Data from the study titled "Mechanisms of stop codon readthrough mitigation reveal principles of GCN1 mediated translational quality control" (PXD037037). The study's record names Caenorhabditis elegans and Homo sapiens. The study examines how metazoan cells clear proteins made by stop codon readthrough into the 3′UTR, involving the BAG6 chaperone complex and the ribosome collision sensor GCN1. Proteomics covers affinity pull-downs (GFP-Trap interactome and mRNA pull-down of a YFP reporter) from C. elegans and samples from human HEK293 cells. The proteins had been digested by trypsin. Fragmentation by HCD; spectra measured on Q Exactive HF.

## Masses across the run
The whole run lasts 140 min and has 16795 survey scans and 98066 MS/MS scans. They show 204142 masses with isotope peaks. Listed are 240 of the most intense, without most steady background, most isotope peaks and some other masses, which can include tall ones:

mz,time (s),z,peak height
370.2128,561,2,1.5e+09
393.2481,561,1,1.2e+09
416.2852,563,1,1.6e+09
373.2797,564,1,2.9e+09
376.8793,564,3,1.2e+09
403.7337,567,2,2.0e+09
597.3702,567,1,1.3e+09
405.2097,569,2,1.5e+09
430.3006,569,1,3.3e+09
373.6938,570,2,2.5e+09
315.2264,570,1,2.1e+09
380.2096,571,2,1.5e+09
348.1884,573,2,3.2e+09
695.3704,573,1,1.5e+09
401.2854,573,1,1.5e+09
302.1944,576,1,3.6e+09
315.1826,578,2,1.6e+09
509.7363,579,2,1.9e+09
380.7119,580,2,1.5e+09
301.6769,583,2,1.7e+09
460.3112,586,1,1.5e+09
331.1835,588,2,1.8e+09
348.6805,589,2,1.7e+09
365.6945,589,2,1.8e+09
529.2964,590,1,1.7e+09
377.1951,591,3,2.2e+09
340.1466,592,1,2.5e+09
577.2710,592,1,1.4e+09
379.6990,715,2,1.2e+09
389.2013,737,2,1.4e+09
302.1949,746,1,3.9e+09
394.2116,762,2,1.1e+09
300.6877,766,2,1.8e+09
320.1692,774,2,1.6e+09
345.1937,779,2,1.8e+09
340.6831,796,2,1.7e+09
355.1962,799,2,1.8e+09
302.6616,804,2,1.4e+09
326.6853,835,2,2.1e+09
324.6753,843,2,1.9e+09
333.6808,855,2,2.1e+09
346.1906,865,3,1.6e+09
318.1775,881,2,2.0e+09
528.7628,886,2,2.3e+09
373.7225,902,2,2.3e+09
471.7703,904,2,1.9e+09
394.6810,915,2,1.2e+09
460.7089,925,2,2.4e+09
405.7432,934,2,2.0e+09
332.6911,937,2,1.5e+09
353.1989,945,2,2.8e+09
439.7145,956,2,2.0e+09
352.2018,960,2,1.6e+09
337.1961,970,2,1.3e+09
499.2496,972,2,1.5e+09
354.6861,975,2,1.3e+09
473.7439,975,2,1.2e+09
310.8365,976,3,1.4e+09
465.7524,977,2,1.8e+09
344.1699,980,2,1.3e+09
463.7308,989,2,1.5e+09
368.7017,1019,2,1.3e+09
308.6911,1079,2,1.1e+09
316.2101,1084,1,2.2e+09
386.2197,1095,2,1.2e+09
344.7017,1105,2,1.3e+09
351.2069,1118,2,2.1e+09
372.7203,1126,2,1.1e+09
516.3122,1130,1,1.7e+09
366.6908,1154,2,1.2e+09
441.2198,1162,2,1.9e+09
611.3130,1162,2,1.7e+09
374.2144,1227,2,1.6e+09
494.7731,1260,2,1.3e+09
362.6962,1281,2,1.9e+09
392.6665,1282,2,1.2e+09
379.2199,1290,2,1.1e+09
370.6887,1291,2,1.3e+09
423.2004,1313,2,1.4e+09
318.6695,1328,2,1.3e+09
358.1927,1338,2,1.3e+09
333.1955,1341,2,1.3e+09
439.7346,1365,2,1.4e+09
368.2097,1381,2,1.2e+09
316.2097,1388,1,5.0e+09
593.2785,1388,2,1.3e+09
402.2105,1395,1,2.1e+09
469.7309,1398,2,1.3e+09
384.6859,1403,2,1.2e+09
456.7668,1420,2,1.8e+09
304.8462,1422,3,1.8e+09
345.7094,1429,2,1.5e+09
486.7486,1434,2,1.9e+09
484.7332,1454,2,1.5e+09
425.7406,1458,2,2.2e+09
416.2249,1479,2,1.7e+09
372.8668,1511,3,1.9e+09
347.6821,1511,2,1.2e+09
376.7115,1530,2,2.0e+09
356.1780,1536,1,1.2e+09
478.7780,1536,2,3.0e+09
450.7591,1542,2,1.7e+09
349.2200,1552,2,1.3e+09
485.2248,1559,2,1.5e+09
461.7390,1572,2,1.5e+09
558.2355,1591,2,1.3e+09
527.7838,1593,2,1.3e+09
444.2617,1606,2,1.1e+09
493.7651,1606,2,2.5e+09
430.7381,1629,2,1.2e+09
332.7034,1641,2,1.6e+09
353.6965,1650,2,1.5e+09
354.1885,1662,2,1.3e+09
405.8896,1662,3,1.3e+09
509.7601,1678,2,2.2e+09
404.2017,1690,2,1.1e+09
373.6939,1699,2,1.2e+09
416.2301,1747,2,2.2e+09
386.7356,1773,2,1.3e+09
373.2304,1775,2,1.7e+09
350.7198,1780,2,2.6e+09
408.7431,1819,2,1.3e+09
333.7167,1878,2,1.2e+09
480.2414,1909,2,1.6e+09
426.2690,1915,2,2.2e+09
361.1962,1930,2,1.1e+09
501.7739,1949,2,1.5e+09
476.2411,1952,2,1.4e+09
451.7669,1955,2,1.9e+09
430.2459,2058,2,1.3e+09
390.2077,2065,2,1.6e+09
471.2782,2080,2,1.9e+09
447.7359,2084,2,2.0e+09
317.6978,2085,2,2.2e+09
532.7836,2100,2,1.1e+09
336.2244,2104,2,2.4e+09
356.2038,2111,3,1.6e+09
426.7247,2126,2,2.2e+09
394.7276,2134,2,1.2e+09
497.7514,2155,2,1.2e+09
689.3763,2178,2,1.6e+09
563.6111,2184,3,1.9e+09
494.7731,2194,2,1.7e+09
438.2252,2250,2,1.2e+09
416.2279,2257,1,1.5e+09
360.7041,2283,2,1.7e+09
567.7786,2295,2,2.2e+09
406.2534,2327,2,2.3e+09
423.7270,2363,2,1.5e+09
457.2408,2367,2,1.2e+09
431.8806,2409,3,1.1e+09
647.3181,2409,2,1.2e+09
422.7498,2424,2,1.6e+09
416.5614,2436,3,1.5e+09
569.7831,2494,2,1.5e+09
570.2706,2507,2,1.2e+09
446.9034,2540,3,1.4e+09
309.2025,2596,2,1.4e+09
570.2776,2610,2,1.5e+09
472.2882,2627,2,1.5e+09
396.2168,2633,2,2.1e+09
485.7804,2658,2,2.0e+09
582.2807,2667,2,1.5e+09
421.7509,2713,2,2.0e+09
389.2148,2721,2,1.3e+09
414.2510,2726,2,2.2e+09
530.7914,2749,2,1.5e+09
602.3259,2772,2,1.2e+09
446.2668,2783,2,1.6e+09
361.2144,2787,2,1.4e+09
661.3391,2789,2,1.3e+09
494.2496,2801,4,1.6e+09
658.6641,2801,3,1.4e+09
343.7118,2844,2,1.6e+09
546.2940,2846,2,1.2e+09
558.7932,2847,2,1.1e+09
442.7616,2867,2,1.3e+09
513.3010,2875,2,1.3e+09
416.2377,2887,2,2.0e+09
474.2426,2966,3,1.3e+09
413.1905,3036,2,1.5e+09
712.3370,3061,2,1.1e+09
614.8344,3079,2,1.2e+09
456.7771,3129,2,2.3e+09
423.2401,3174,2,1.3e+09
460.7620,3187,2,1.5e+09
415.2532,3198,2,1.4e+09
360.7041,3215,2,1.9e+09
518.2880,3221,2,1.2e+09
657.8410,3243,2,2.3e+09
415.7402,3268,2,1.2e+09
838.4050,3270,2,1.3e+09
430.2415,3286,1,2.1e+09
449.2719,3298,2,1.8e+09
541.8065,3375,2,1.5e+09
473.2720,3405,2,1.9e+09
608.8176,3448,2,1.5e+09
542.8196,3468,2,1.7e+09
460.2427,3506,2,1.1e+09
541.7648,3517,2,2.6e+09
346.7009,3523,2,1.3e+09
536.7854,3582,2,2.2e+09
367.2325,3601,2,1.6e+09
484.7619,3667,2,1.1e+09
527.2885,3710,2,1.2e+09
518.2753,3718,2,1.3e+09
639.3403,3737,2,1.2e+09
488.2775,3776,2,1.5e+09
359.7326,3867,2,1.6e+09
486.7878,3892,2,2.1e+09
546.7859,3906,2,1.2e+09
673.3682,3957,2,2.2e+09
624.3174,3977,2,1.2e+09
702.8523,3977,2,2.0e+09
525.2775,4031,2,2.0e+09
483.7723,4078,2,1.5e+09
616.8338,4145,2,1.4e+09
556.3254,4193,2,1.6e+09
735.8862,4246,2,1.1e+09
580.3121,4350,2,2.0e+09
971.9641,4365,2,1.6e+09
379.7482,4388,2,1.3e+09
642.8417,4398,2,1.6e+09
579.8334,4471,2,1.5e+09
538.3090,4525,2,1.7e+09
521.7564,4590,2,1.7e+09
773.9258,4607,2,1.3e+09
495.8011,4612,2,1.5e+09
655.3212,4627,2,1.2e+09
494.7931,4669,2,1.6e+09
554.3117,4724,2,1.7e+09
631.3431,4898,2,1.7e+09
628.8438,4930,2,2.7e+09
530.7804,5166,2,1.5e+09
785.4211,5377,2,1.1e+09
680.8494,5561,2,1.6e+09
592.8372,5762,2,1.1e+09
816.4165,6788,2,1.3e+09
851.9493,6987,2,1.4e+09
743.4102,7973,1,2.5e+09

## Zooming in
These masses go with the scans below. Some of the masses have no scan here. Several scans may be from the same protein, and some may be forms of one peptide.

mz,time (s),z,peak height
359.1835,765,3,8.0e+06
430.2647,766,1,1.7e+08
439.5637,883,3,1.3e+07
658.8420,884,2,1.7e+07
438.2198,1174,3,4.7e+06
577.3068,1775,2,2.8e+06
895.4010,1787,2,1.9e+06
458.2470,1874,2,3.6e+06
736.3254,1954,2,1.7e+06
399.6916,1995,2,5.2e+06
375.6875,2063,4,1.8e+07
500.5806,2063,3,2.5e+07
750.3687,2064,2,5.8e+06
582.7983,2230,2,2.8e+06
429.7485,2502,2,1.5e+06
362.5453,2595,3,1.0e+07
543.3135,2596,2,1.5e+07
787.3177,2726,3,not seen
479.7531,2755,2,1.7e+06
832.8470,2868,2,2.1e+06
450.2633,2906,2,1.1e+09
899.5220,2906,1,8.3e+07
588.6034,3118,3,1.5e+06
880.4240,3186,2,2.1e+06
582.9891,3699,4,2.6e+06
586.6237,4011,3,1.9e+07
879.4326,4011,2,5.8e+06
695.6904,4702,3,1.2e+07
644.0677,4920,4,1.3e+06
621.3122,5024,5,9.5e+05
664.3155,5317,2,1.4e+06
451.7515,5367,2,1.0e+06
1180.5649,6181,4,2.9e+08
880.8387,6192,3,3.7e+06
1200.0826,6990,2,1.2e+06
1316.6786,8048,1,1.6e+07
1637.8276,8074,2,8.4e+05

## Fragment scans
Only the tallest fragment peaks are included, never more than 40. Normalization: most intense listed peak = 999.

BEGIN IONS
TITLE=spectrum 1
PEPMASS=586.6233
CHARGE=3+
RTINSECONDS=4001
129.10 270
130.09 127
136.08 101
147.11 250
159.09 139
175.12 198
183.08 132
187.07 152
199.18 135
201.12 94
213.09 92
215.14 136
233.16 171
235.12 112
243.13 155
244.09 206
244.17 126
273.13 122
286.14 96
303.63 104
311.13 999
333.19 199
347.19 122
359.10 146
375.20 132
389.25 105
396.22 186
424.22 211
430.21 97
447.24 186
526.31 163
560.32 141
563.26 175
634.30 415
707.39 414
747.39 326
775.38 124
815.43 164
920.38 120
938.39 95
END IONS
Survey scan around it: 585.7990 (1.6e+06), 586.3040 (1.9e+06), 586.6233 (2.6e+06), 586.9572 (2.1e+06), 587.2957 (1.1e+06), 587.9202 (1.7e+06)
Hits:
1. ENPHATSNSIFINWK | secure
From: Testis-expressed protein 10 (TEX10, Q9NXF1, Homo sapiens)
Peak identities: 129.10 y1-18, 130.09 y1-17, 147.11 y1, 159.09 imm W, 244.09 b2, 333.19 y2, 375.20 int. FIN, 430.21 y3-17, 447.24 y3, 560.32 y4, 707.39 y5, 920.38 b9-18, 938.39 b9

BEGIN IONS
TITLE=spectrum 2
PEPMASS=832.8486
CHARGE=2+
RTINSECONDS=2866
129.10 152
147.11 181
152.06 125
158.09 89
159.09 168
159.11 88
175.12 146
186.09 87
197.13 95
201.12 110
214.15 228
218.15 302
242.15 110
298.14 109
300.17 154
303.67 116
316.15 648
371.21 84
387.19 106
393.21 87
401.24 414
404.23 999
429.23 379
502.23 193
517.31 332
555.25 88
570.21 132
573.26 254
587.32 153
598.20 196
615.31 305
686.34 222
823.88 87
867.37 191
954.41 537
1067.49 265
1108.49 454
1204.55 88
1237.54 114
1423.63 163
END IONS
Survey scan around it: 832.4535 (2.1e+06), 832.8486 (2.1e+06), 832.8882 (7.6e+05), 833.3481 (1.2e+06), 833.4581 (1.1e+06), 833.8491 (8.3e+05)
Hits:
1. NAC(cam)DHLSGFNVC(cam)N(deam)R | favoured
2. NAC(cam)DHLSGFN(deam)VC(cam)NR | outside chance
From: Splicing factor 3B subunit 6 (SF3B6, Q9Y3B4, Homo sapiens)
Peak identities, assuming the first: 158.09 a2, 175.12 y1, 186.09 b2, 570.21 a5, 598.20 b5, 867.37 y7, 954.41 y8, 1067.49 y9, 1204.55 y10

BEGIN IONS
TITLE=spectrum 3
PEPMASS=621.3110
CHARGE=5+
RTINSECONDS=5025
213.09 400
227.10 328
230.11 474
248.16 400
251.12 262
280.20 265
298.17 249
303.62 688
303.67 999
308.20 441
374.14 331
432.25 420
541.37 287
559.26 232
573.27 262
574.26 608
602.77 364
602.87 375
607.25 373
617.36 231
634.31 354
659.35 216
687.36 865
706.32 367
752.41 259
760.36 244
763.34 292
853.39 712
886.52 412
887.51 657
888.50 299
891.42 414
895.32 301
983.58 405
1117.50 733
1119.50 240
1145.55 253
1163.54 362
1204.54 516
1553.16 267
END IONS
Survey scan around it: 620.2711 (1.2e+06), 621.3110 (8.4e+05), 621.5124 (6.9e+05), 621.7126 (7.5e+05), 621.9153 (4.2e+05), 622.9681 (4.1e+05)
Hits:
1. AHLDHIPDYTPPLLTTISPEQESDERK | probable
From: CLK4-associating serine/arginine rich protein (CLASRP, Q8N2M8, Homo sapiens)
Peak identities: 298.17 int. ISP, 308.20 int. PPL, 432.25 y3, 559.26 y9^2, 573.27 b10-18^2, 574.26 b5, 602.77 y10^2, 634.31 y5, 687.36 b6, 760.36 y13^2, 891.42 y7, 1117.50 y9, 1145.55 b10-18, 1163.54 b10, 1204.54 y10

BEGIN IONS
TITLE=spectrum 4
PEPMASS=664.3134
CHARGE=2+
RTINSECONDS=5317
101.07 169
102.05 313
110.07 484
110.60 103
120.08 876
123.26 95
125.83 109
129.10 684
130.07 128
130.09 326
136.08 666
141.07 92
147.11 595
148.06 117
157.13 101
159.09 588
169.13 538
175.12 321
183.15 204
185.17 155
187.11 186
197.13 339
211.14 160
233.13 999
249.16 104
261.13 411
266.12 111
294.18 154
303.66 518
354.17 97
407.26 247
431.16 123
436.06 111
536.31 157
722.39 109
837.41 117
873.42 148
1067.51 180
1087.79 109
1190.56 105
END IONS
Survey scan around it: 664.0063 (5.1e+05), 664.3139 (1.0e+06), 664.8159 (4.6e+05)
Hits:
1. M(ox)LTEDWELFK | secure
From: Protein FAM193A (FAM193A, P78312, Homo sapiens)
Peak identities: 102.05 imm E, 120.08 imm F, 129.10 y1-18, 130.09 y1-17, 147.11 y1, 159.09 imm W, 197.13 b2-64, 233.13 a2, 261.13 b2, 294.18 y2, 407.26 y3, 431.16 int. EDW, 536.31 y4, 722.39 y5, 837.41 y6, 1067.51 y8

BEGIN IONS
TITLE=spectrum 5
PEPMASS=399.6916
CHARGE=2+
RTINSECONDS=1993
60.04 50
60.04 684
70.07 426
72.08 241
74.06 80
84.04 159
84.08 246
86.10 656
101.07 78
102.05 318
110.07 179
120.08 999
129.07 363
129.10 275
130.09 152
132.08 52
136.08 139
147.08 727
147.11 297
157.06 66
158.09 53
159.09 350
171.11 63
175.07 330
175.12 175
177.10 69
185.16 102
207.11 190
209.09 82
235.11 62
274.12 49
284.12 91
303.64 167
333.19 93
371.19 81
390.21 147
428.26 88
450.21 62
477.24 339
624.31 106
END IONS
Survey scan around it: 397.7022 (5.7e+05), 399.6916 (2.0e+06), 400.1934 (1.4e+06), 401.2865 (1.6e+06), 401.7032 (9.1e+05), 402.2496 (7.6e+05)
Hits:
1. SSFSGWK | secure
From: Testis-expressed protein 10 (TEX10, Q9NXF1, Homo sapiens)
Peak identities: 60.04 a1, 84.08 imm K-17, 120.08 imm F, 129.10 y1-18, 130.09 y1-17, 147.08 a2, 147.11 y1, 157.06 b2-18, 159.09 imm W, 175.07 b2, 207.11 int. SF-28, 235.11 int. SF, 333.19 y2, 390.21 y3, 477.24 y4, 624.31 y5

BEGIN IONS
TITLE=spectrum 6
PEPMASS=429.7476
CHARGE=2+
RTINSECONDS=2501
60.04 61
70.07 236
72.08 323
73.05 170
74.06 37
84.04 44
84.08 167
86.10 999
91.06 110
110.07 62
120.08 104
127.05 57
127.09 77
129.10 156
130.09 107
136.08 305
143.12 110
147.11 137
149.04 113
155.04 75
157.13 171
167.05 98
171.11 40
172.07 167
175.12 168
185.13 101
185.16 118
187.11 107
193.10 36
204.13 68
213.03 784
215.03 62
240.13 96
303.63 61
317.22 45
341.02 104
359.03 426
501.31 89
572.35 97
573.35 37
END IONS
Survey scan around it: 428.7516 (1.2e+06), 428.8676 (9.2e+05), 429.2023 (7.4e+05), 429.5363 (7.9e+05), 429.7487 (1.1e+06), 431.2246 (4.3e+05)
Hits: unidentified

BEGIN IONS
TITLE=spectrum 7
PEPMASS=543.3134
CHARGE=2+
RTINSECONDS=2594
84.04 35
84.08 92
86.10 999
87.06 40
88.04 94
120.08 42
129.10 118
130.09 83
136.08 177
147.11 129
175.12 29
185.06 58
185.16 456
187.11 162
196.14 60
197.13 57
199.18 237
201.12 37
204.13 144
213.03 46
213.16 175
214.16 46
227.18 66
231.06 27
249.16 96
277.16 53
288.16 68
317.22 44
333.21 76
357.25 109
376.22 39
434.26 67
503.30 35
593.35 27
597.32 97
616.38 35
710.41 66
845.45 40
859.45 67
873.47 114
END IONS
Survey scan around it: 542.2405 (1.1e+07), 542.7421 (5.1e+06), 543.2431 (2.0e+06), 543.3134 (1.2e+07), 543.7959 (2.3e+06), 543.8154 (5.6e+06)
Hits:
1. IVYLYTK(cm)K | favoured
From: Large ribosomal subunit protein eL34 (RPL34, P49207, Homo sapiens), if the peptide is right
Peak identities: 84.08 imm K-17, 86.10 imm L/I, 129.10 y1-18, 130.09 y1-17, 136.08 imm Y, 147.11 y1, 185.16 a2, 213.16 b2, 249.16 int. YL-28, 277.16 int. YL, 288.16 int. TK(cm), 333.21 y2, 376.22 b3, 434.26 y3, 597.32 y4, 710.41 y5, 873.47 y6

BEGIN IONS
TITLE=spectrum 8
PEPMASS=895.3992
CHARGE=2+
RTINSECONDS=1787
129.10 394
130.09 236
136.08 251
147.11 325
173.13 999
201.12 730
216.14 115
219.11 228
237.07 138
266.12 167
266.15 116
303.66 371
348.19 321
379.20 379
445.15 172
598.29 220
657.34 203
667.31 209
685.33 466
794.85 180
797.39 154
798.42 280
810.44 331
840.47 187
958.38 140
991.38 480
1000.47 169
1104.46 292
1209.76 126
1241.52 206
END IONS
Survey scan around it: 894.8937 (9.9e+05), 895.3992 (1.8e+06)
Hits: none found

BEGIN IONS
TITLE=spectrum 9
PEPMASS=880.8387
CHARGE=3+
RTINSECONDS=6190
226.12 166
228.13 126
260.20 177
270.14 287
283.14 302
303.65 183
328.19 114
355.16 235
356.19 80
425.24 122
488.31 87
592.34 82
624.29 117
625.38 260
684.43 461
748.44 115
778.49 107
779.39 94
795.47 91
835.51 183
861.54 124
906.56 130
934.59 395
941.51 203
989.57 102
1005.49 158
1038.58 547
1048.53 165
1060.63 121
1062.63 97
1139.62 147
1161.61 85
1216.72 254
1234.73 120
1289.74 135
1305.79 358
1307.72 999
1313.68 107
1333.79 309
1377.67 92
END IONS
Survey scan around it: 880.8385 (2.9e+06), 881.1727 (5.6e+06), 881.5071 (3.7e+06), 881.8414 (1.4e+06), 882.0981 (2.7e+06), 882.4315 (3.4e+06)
Hits:
1. GVAGALRPLVQATVPATPEQPVLDLK | secure
From: Cytochrome b-c1 complex subunit Rieske, mitochondrial (UQCRFS1, P47985, Homo sapiens) (or a close relative)
Peak identities: 226.12 int. QP, 228.13 b3, 260.20 y2, 270.14 int. PAT, 328.19 a5, 355.16 int. PEQ, 356.19 b5, 425.24 int. PVLD, 488.31 y4, 625.38 b7, 684.43 y6, 795.47 y7-17, 835.51 b9, 934.59 b10, 941.51 y8, 1038.58 y9, 1062.63 b11, 1139.62 y10, 1216.72 b13-18, 1234.73 b13, 1305.79 a14, 1307.72 y12, 1333.79 b14

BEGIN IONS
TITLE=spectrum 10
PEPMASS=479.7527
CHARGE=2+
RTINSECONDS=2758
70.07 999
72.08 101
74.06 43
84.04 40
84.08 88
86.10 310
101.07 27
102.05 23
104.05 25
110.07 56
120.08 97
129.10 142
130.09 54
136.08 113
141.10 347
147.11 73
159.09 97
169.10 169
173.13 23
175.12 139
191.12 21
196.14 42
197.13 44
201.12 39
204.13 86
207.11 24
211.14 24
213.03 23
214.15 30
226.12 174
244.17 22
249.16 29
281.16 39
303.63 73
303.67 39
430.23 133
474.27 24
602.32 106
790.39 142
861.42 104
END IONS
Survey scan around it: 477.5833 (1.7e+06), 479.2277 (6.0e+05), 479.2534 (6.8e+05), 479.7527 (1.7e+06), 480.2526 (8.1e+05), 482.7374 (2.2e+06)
Hits:
1. QLTWPEGK | probable
From: Dol-P-Man:Man(7)GlcNAc(2)-PP-Dol alpha-1,6-mannosyltransferase (ALG12, Q9BV10, Homo sapiens)
Peak identities: 70.07 imm P, 74.06 imm T, 84.04 imm E-18, 84.08 imm K-17, 86.10 imm L/I, 101.07 a1, 102.05 imm E, 129.10 y1-18, 130.09 y1-17, 147.11 y1, 159.09 imm W, 204.13 y2, 214.15 a2, 430.23 y4

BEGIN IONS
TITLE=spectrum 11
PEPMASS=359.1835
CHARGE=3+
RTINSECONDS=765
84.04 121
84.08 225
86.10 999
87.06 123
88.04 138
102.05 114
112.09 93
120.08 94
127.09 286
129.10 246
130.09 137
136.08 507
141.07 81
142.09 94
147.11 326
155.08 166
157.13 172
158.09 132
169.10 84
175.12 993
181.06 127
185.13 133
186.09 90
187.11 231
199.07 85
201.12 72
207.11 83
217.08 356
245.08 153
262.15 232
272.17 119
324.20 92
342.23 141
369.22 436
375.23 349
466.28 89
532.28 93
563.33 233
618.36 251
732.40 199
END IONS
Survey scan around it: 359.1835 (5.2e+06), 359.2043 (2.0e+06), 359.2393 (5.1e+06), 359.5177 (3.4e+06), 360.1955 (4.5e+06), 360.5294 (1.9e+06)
Hits:
1. VDENGK(cm)ISR | favoured
From: Ubiquitin-ribosomal protein eS31 fusion protein (RPS27A, P62979, Homo sapiens), if the peptide is right
Peak identities: 84.04 imm E-18, 86.10 imm L/I, 87.06 imm N, 88.04 imm D, 102.05 imm E, 112.09 imm R-17, 158.09 y1-17, 175.12 y1, 187.11 a2, 201.12 int. IS, 217.08 int. DE-28, 245.08 int. DE, 262.15 y2, 375.23 y3, 618.36 y5, 732.40 y6

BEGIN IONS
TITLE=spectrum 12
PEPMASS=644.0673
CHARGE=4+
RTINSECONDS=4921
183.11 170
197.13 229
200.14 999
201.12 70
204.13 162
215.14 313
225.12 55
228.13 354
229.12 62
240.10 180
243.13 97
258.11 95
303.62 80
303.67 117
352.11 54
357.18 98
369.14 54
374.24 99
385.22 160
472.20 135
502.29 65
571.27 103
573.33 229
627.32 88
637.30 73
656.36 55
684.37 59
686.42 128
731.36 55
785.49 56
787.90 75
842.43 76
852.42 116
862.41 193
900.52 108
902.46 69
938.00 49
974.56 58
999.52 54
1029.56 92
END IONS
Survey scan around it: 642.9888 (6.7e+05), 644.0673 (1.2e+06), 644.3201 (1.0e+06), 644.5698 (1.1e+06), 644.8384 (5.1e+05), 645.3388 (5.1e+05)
Hits:
1. EIEQEAAVELSQLRDPQHDLD(-h2o)R | outside chance
From: Cytochrome b-c1 complex subunit Rieske, mitochondrial (UQCRFS1, P47985, Homo sapiens), if the peptide is right
Peak identities: 215.14 a2, 225.12 b2-18, 243.13 b2, 385.22 y3, 637.30 y5, 731.36 y12^2, 787.90 y13^2, 852.42 y14^2, 862.41 y7

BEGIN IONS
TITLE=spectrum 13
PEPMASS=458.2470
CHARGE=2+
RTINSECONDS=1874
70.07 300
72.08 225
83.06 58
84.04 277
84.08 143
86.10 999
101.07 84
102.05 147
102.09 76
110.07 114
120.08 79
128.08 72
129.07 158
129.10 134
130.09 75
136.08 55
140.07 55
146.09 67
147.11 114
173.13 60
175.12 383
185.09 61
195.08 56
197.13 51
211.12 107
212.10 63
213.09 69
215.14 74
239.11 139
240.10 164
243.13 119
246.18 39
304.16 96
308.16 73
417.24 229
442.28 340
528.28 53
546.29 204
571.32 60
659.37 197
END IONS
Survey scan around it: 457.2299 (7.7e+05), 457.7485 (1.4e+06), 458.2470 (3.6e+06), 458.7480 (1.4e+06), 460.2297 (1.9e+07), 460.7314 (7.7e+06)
Hits:
1. QQLELER | favoured
2. QQIEIER | outside chance
From: Centrosomal protein of 131 kDa (CEP131, Q9UPN4, Homo sapiens) (or a close relative)
Peak identities, assuming the first: 84.04 imm E-18, 86.10 imm L/I, 101.07 a1, 102.05 imm E, 175.12 y1, 215.14 int. LE-28, 239.11 b2-18, 240.10 b2-17, 243.13 int. LE, 304.16 y2, 417.24 y3, 528.28 y4-18, 546.29 y4, 659.37 y5

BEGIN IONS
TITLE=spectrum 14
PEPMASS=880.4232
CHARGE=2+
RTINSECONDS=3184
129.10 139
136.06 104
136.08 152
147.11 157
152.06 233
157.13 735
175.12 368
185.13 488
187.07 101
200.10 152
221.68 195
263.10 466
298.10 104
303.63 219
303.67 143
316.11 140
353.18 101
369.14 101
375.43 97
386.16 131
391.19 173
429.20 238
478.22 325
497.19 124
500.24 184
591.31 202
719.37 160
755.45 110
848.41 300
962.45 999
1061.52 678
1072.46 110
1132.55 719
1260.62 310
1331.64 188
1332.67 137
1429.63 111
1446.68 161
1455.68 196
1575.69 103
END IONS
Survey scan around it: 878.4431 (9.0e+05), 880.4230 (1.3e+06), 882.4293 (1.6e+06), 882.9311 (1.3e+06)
Hits:
1. ALEDAQAVNEQLSSER | secure
From: Centrosomal protein of 131 kDa (CEP131, Q9UPN4, Homo sapiens)
Peak identities: 157.13 a2, 175.12 y1, 185.13 b2, 200.10 int. AQ, 298.10 int. EDA-18, 316.11 int. EDA, 386.16 int. DAQA, 391.19 y3, 429.20 b4, 478.22 y4, 500.24 b5, 591.31 y5, 719.37 y6, 848.41 y7, 962.45 y8, 1061.52 y9, 1132.55 y10, 1260.62 y11, 1331.64 y12, 1446.68 y13

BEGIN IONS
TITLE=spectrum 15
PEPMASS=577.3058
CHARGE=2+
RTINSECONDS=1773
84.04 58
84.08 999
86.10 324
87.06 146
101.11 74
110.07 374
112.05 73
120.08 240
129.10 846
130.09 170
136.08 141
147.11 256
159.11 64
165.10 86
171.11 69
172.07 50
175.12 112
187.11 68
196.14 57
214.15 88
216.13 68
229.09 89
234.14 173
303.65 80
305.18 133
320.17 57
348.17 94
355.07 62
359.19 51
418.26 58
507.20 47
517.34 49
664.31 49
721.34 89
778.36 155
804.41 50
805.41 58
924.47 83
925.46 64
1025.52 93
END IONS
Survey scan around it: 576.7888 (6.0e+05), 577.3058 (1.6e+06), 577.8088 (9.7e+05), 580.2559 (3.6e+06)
Hits:
1. KTDYEVLASK | secure
From: Diacylglycerol kinase epsilon (DGKE, P52429, Homo sapiens)
Peak identities: 84.04 imm E-18, 84.08 imm K-17, 86.10 imm L/I, 101.11 a1, 129.10 y1-18, 130.09 y1-17, 136.08 imm Y, 147.11 y1, 216.13 y2-18, 234.14 y2, 305.18 y3, 418.26 y4, 507.20 int. DYEV, 517.34 y5, 924.47 y8, 1025.52 y9

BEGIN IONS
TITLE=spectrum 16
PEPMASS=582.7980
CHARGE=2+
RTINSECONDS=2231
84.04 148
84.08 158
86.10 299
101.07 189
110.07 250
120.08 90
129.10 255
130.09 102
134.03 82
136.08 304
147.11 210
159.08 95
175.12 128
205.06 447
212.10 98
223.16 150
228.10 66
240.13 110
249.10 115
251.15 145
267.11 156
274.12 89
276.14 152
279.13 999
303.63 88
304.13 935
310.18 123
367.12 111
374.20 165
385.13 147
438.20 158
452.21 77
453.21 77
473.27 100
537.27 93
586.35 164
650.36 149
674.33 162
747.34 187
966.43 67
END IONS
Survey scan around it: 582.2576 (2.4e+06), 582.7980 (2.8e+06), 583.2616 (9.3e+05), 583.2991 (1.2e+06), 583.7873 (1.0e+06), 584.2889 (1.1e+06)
Hits:
1. QGDTILVSGM(ox)K | probable
From: Nuclear pore membrane glycoprotein 210 (NUP210, Q8TEM1, Homo sapiens)
Peak identities: 84.04 imm Q-17, 84.08 imm K-17, 86.10 imm L/I, 101.07 a1, 129.10 y1-18, 130.09 y1-17, 147.11 y1, 276.14 y2-18, 374.20 y4-64, 385.13 b4-17, 438.20 y4, 473.27 y5-64, 537.27 y5, 586.35 y6-64, 650.36 y6

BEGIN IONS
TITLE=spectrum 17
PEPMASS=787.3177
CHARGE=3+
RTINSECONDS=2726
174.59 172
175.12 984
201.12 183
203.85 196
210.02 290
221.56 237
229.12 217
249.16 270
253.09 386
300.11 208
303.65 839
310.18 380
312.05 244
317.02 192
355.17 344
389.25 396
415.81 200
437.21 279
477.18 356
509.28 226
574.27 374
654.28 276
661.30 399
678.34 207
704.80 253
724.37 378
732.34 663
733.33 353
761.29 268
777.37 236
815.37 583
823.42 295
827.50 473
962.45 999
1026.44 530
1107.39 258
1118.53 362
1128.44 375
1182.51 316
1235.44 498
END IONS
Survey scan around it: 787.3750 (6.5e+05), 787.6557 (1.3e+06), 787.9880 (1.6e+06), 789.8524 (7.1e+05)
Hits:
1. REC(cam)P(ox)SDEC(cam)GAGVFM(ox)ASHFDR | favoured
From: Ubiquitin-ribosomal protein eS31 fusion protein (RPS27A, P62979, Homo sapiens), if the peptide is right
Peak identities: 175.12 y1, 437.21 y3, 574.27 y4, 661.30 y5, 732.34 y6, 761.29 b6, 962.45 y8-64, 1026.44 y8, 1107.39 b9, 1118.53 y10-64, 1182.51 y10, 1235.44 b11

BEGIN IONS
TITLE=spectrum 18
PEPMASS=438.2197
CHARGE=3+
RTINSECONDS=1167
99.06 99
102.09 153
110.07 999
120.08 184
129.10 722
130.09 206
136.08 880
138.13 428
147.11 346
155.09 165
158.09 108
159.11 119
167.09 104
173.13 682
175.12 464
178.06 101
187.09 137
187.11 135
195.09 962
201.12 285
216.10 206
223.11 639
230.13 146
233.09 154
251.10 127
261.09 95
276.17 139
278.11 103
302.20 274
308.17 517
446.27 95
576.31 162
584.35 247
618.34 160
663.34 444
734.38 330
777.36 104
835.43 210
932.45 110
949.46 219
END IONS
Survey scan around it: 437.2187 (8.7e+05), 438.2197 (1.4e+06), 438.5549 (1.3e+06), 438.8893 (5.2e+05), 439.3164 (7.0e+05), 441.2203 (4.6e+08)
Hits:
1. LSYNTASNK(cm)TR | favoured
From: Large ribosomal subunit protein eL34 (RPL34, P49207, Homo sapiens), if the peptide is right
Peak identities: 136.08 imm Y, 158.09 y1-17, 173.13 a2, 175.12 y1, 201.12 b2, 276.17 y2, 576.31 y4, 663.34 y5, 734.38 y6, 835.43 y7, 932.45 y8-17

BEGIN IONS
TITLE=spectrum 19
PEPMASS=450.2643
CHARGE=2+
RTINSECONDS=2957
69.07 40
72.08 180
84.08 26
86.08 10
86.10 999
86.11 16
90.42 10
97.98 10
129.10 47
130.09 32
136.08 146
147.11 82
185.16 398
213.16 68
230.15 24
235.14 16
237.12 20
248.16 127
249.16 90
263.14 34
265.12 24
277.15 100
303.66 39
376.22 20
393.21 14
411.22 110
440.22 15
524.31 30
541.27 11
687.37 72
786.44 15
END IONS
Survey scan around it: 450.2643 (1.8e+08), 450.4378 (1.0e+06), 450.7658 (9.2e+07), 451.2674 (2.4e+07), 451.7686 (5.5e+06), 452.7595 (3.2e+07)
Hits:
1. IVYLYTK | secure
From: Large ribosomal subunit protein eL34 (RPL34, P49207, Homo sapiens)
Peak identities: 72.08 imm V, 84.08 imm K-17, 86.10 imm L/I, 129.10 y1-18, 130.09 y1-17, 136.08 imm Y, 147.11 y1, 185.16 a2, 213.16 b2, 230.15 y2-18, 235.14 int. VY-28, 237.12 int. YT-28, 248.16 y2, 249.16 int. YL-28, 263.14 int. VY, 265.12 int. YT, 277.15 int. YL, 376.22 b3, 393.21 y3-18, 411.22 y3, 440.22 int. YLY, 524.31 y4, 541.27 int. YLYT, 687.37 y5, 786.44 y6

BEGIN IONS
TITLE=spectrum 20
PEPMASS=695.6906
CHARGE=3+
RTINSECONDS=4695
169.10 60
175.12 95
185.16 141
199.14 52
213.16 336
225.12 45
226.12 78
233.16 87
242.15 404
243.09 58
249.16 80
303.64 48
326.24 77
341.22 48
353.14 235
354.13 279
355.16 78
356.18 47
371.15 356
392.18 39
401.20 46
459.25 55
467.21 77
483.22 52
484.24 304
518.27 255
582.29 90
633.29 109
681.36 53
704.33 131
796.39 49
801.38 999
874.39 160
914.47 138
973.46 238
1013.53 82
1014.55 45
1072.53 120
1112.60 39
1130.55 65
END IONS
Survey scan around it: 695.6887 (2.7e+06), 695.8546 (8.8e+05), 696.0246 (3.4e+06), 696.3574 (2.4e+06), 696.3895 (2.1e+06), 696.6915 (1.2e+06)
Hits:
1. IYDPQEGAVVVLPADSQQR | secure
From: Testis-expressed protein 10 (TEX10, Q9NXF1, Homo sapiens)
Peak identities: 169.10 int. PA, 175.12 y1, 185.16 int. VL-28, 199.14 int. VV, 213.16 int. VL, 226.12 int. PQ, 249.16 a2, 355.16 int. PQE, 371.15 int. PADS, 392.18 b3, 401.20 y7^2, 483.22 int. PQEGA, 518.27 y4, 582.29 int. PQEGAV, 633.29 y5, 704.33 y6, 801.38 y7, 874.39 b8, 914.47 y8, 973.46 b9, 1013.53 y9, 1072.53 b10, 1112.60 y10

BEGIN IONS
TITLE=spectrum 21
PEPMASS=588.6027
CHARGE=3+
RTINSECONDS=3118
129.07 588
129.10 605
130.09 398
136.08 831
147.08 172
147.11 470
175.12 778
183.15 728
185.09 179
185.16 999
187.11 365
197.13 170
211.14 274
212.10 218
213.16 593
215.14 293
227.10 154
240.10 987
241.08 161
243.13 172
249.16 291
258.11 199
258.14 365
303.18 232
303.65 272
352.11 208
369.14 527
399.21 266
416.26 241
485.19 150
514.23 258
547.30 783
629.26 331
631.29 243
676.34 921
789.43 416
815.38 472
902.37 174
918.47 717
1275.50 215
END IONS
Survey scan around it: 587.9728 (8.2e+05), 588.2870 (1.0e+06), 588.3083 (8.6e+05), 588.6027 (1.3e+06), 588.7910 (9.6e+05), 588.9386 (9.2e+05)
Hits:
1. IVLYGDSNC(cam)LDDSHR | probable
From: Membrane-bound transcription factor site-1 protease (MBTPS1, Q14703, Homo sapiens)
Peak identities: 136.08 imm Y, 175.12 y1, 185.16 a2, 213.16 b2, 399.21 y3, 514.23 y4, 629.26 y5, 902.37 y7, 1275.50 y11

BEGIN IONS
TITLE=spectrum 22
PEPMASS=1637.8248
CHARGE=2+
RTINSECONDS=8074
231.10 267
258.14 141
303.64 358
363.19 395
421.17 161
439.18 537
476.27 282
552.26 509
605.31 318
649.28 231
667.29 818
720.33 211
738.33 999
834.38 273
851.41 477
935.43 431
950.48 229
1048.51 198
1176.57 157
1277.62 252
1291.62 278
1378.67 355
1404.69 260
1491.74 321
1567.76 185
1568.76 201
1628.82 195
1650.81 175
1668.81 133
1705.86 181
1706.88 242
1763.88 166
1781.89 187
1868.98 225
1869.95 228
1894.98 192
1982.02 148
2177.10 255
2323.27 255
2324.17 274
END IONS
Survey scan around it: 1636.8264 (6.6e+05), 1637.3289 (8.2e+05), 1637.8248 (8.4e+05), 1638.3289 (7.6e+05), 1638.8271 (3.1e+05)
Hits:
1. QAEGVLSSQEYVLSHTEMPGTLQAADAAIKK with an M+2 precursor | outside chance
From: Spectrin beta chain, non-erythrocytic 2 (SPTBN2, O15020, Homo sapiens), if the peptide is right
Peak identities: 1291.62 b12, 1404.69 b13, 1491.74 b14, 1628.82 b15, 1763.88 y17-18, 1781.89 y17, 1868.98 y18, 1982.02 y19

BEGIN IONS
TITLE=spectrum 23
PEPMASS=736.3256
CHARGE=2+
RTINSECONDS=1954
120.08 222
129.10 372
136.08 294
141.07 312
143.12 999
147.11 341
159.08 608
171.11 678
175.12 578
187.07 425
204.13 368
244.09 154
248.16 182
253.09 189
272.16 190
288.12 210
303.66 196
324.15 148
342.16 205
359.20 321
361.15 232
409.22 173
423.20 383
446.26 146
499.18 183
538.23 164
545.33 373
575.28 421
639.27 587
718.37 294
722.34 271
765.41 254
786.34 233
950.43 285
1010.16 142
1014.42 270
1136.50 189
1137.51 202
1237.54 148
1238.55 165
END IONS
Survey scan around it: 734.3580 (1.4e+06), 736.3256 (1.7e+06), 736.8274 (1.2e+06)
Hits:
1. AVTGENNFTDTM(ox)R | secure
From: Protein FAM193A (FAM193A, P78312, Homo sapiens)
Peak identities: 120.08 imm F, 143.12 a2, 171.11 b2, 175.12 y1, 272.16 b3, 288.12 int. TGE, 359.20 y3-64, 423.20 y3, 538.23 y4, 639.27 y5, 722.34 y6-64, 786.34 y6, 950.43 y8-64, 1136.50 y10-64, 1237.54 y11-64, 1238.55 y11-64 isotope

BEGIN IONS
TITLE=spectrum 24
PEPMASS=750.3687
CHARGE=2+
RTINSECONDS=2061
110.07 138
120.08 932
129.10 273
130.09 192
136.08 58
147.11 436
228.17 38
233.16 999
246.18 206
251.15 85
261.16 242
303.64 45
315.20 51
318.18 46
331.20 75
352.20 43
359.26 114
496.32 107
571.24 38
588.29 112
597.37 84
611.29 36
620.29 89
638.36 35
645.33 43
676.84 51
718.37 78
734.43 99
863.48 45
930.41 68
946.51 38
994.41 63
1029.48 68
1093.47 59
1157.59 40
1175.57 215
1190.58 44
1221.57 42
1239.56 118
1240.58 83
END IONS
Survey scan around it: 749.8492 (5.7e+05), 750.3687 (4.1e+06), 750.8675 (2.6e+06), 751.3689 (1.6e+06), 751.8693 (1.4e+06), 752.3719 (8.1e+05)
Hits:
1. FLGGDM(ox)EHTHLVK | secure
From: Protein Red (IK, Q13123, Homo sapiens)
Peak identities: 110.07 imm H, 120.08 imm F, 129.10 y1-18, 130.09 y1-17, 147.11 y1, 228.17 y2-18, 233.16 a2, 246.18 y2, 251.15 int. HL, 261.16 b2, 318.18 b3, 352.20 int. THL, 359.26 y3, 496.32 y4, 571.24 b10^2, 588.29 y11-64^2, 597.37 y5, 611.29 y11-18^2, 620.29 y11^2, 676.84 y12^2, 718.37 precursor-64^2, 734.43 y6, 863.48 y7, 946.51 y8-64, 1175.57 y11-64, 1221.57 y11-18, 1239.56 y11

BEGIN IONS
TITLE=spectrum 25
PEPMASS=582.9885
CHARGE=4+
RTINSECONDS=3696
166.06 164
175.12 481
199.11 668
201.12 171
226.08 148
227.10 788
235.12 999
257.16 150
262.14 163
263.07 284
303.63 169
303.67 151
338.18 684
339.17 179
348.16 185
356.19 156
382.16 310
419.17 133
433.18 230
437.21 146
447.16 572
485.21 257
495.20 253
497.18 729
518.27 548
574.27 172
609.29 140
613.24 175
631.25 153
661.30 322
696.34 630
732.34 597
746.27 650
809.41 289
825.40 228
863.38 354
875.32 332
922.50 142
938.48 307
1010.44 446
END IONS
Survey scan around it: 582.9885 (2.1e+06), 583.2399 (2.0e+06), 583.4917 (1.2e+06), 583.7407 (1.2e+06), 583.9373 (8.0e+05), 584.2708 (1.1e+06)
Hits: unidentified

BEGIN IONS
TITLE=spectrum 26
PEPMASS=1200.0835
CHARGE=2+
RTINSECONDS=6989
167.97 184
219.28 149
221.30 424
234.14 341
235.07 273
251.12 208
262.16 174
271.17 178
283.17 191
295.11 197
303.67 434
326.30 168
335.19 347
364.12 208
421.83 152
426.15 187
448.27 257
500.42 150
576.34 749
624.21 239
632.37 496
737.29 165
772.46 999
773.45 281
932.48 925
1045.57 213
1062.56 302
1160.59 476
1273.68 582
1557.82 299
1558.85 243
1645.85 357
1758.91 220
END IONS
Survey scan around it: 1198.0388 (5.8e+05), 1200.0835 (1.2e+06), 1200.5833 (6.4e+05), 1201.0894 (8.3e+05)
Hits:
1. M(ox)FMSELSGNIIDIC(cam)PVGALTSK | probable
2. MFM(ox)SELSGNIIDIC(cam)PVGALTSK | outside chance
From: NADH-ubiquinone oxidoreductase 75 kDa subunit, mitochondrial (NDUFS1, P28331, Homo sapiens)
Peak identities, assuming the first: 234.14 y2, 295.11 b2, 335.19 y3, 426.15 b3, 448.27 y4, 576.34 y6, 624.21 b5-18, 737.29 b6-18, 772.46 y8, 932.48 y9, 1045.57 y10, 1160.59 y11, 1273.68 y12, 1557.82 y15

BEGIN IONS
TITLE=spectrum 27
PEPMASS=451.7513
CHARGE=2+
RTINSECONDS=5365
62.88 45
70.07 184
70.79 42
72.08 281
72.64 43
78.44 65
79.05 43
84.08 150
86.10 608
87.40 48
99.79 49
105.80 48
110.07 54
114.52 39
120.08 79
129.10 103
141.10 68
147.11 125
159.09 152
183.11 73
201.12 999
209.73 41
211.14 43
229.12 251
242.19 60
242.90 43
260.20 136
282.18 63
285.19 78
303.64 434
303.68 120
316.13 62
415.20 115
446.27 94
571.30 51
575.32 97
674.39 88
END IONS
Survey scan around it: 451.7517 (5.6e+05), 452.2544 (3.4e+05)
Hits:
1. DLVEWLK | secure
From: Chromodomain-helicase-DNA-binding protein 7 (CHD7, Q9P2D1, Homo sapiens) (or a close relative)
Peak identities: 72.08 imm V, 84.08 imm K-17, 86.10 imm L/I, 129.10 y1-18, 147.11 y1, 159.09 imm W, 201.12 a2, 229.12 b2, 242.19 y2-18, 260.20 y2, 316.13 int. EW, 415.20 int. VEW, 446.27 y3, 575.32 y4, 674.39 y5

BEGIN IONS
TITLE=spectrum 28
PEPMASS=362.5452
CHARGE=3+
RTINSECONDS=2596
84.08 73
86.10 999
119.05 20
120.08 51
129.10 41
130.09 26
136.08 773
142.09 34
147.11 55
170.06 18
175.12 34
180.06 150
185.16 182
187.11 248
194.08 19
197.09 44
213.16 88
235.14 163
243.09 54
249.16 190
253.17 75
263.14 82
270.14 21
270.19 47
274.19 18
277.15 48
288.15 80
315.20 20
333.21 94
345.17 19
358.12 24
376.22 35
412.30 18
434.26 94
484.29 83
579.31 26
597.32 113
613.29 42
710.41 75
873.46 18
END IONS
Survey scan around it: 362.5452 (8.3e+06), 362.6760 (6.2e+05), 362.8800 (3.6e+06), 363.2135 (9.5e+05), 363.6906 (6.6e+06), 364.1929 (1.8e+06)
Compared with scan 19, the neutral mass is about 186.10 Da heavier. Shared peaks include scan 19's b2, b3 and y1. Shifted by that mass: that scan's y2 to 434.26 (y3 here), y3 to 597.32 (y4 here), y4 to 710.41 (y5 here), y5 to 873.46 (y6 here).
Hits:
1. IVYLYTK(cm)K | favoured
From: Large ribosomal subunit protein eL34 (RPL34, P49207, Homo sapiens), if the peptide is right
Peak identities: 84.08 imm K-17, 86.10 imm L/I, 129.10 y1-18, 130.09 y1-17, 136.08 imm Y, 147.11 y1, 185.16 a2, 213.16 b2, 235.14 int. VY-28, 249.16 int. YL-28, 263.14 int. VY, 270.14 int. TK(cm)-18, 277.15 int. YL, 288.15 int. TK(cm), 315.20 y2-18, 333.21 y2, 376.22 b3, 434.26 y3, 579.31 y4-18, 597.32 y4, 710.41 y5, 873.46 y6

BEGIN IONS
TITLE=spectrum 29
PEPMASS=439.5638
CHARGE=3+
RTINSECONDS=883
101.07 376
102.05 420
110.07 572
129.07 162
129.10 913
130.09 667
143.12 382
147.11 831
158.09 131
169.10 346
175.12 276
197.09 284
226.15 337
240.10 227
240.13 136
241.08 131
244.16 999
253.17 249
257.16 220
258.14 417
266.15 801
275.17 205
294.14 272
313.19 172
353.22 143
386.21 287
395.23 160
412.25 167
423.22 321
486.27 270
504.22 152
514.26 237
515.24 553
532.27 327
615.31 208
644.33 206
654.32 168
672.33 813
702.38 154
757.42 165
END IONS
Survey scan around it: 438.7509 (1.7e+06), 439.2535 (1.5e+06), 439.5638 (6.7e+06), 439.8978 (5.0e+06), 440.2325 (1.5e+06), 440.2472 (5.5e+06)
Hits:
1. LRESEGLQEQK | secure
From: Testis-expressed protein 10 (TEX10, Q9NXF1, Homo sapiens)
Peak identities: 101.07 imm Q, 102.05 imm E, 129.10 y1-18, 130.09 y1-17, 147.11 y1, 253.17 b2-17, 257.16 y2-18, 258.14 y2-17, 275.17 y2, 386.21 y3-18, 486.27 b4, 514.26 y4-18, 515.24 y4-17, 532.27 y4, 615.31 b5, 644.33 a6, 654.32 b6-18, 672.33 b6, 702.38 y6

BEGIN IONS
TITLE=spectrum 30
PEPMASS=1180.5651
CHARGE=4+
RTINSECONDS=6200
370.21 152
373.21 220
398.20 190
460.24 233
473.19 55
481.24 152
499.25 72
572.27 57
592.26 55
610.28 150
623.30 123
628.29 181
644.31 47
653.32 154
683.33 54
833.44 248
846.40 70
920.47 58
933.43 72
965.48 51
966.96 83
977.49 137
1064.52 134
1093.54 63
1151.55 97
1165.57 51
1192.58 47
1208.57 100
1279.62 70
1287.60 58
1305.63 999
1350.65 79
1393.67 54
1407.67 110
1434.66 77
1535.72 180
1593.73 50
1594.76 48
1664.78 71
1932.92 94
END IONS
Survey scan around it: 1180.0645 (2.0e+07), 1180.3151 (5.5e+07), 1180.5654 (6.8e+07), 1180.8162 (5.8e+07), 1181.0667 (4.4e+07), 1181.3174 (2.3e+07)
Hits:
1. FEPWSKLVPQFEFDPEMPLQAC(cam)LVHTSETIRVC(cam)YFMER with an M+2 precursor | uncertain
From: Dynein axonemal heavy chain 9 (DNAH9, Q9NYC9, Homo sapiens), if the peptide is right
Peak identities: 572.27 y8-17^2, 610.28 y14^3, 846.40 y13^2, 1305.63 y21^2

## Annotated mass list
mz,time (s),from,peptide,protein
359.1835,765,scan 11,VDENGK(cm)ISR (uncertain),"RPS27A, if the peptide is right"
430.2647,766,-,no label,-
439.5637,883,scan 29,LRESEGLQEQK,TEX10
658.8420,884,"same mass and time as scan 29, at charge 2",LRESEGLQEQK,TEX10
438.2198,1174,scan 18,LSYNTASNK(cm)TR (uncertain),"RPL34, if the peptide is right"
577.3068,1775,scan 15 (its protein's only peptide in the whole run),KTDYEVLASK,DGKE (rests on one peptide)
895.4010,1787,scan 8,no label,-
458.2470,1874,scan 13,QQLELER (I or L uncertain),CEP131 (or a close relative)
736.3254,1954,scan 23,AVTGENNFTDTM(ox)R,FAM193A
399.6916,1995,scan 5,SSFSGWK,TEX10
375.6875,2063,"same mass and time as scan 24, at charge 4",FLGGDM(ox)EHTHLVK,IK
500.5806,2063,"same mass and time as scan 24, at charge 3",FLGGDM(ox)EHTHLVK,IK
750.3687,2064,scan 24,FLGGDM(ox)EHTHLVK,IK
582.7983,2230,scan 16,QGDTILVSGM(ox)K,NUP210
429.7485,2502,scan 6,no label,-
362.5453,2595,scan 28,IVYLYTK(cm)K (uncertain),"RPL34, if the peptide is right"
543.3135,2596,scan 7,IVYLYTK(cm)K (uncertain),"RPL34, if the peptide is right"
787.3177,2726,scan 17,REC(cam)P(ox)SDEC(cam)GAGVFM(ox)ASHFDR (uncertain),"RPS27A, if the peptide is right"
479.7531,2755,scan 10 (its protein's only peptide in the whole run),QLTWPEGK,ALG12 (rests on one peptide)
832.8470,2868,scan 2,NAC(cam)DHLSGFNVC(cam)N(deam)R (site uncertain),SF3B6
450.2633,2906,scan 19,IVYLYTK,RPL34
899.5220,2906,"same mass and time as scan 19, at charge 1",IVYLYTK,RPL34
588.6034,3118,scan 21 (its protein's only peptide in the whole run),IVLYGDSNC(cam)LDDSHR,MBTPS1 (rests on one peptide)
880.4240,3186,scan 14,ALEDAQAVNEQLSSER,CEP131
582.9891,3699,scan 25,no label,-
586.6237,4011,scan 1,ENPHATSNSIFINWK,TEX10
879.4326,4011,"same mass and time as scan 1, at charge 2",ENPHATSNSIFINWK,TEX10
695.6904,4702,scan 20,IYDPQEGAVVVLPADSQQR,TEX10
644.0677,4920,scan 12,EIEQEAAVELSQLRDPQHDLD(-h2o)R (only a guess),"UQCRFS1, if the peptide is right"
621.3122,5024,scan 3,AHLDHIPDYTPPLLTTISPEQESDERK,CLASRP
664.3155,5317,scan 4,M(ox)LTEDWELFK,FAM193A
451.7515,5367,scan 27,DLVEWLK,CHD7 (or a close relative)
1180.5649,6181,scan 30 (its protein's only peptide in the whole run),FEPWSKLVPQFEFDPEMPLQAC(cam)LVHTSETIRVC(cam)YFMER with an M+2 precursor (uncertain),"DNAH9, if the peptide is right (rests on one peptide)"
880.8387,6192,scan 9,GVAGALRPLVQATVPATPEQPVLDLK,UQCRFS1 (or a close relative)
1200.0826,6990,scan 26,M(ox)FMSELSGNIIDIC(cam)PVGALTSK (site uncertain),NDUFS1
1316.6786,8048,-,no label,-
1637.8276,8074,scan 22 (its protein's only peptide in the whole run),QAEGVLSSQEYVLSHTEMPGTLQAADAAIKK with an M+2 precursor (only a guess),"SPTBN2, if the peptide is right (rests on one peptide)"

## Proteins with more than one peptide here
- Scans 1, 5, 20 and 29: 4 peptides of Testis-expressed protein 10 (TEX10, Q9NXF1, Homo sapiens). These scans cover residues 245-270, 599-617 and 661-667 of its 929 residues.
- Scans 4 and 23: 2 peptides of Protein FAM193A (FAM193A, P78312, Homo sapiens). These scans cover residues 155-164 and 178-190 of its 1265 residues.
- Scans 13 and 14: 2 peptides of Centrosomal protein of 131 kDa (CEP131, Q9UPN4, Homo sapiens). These scans cover residues 860-866 and 978-993 of its 1083 residues. 1 of the peptides could also come from a close relative.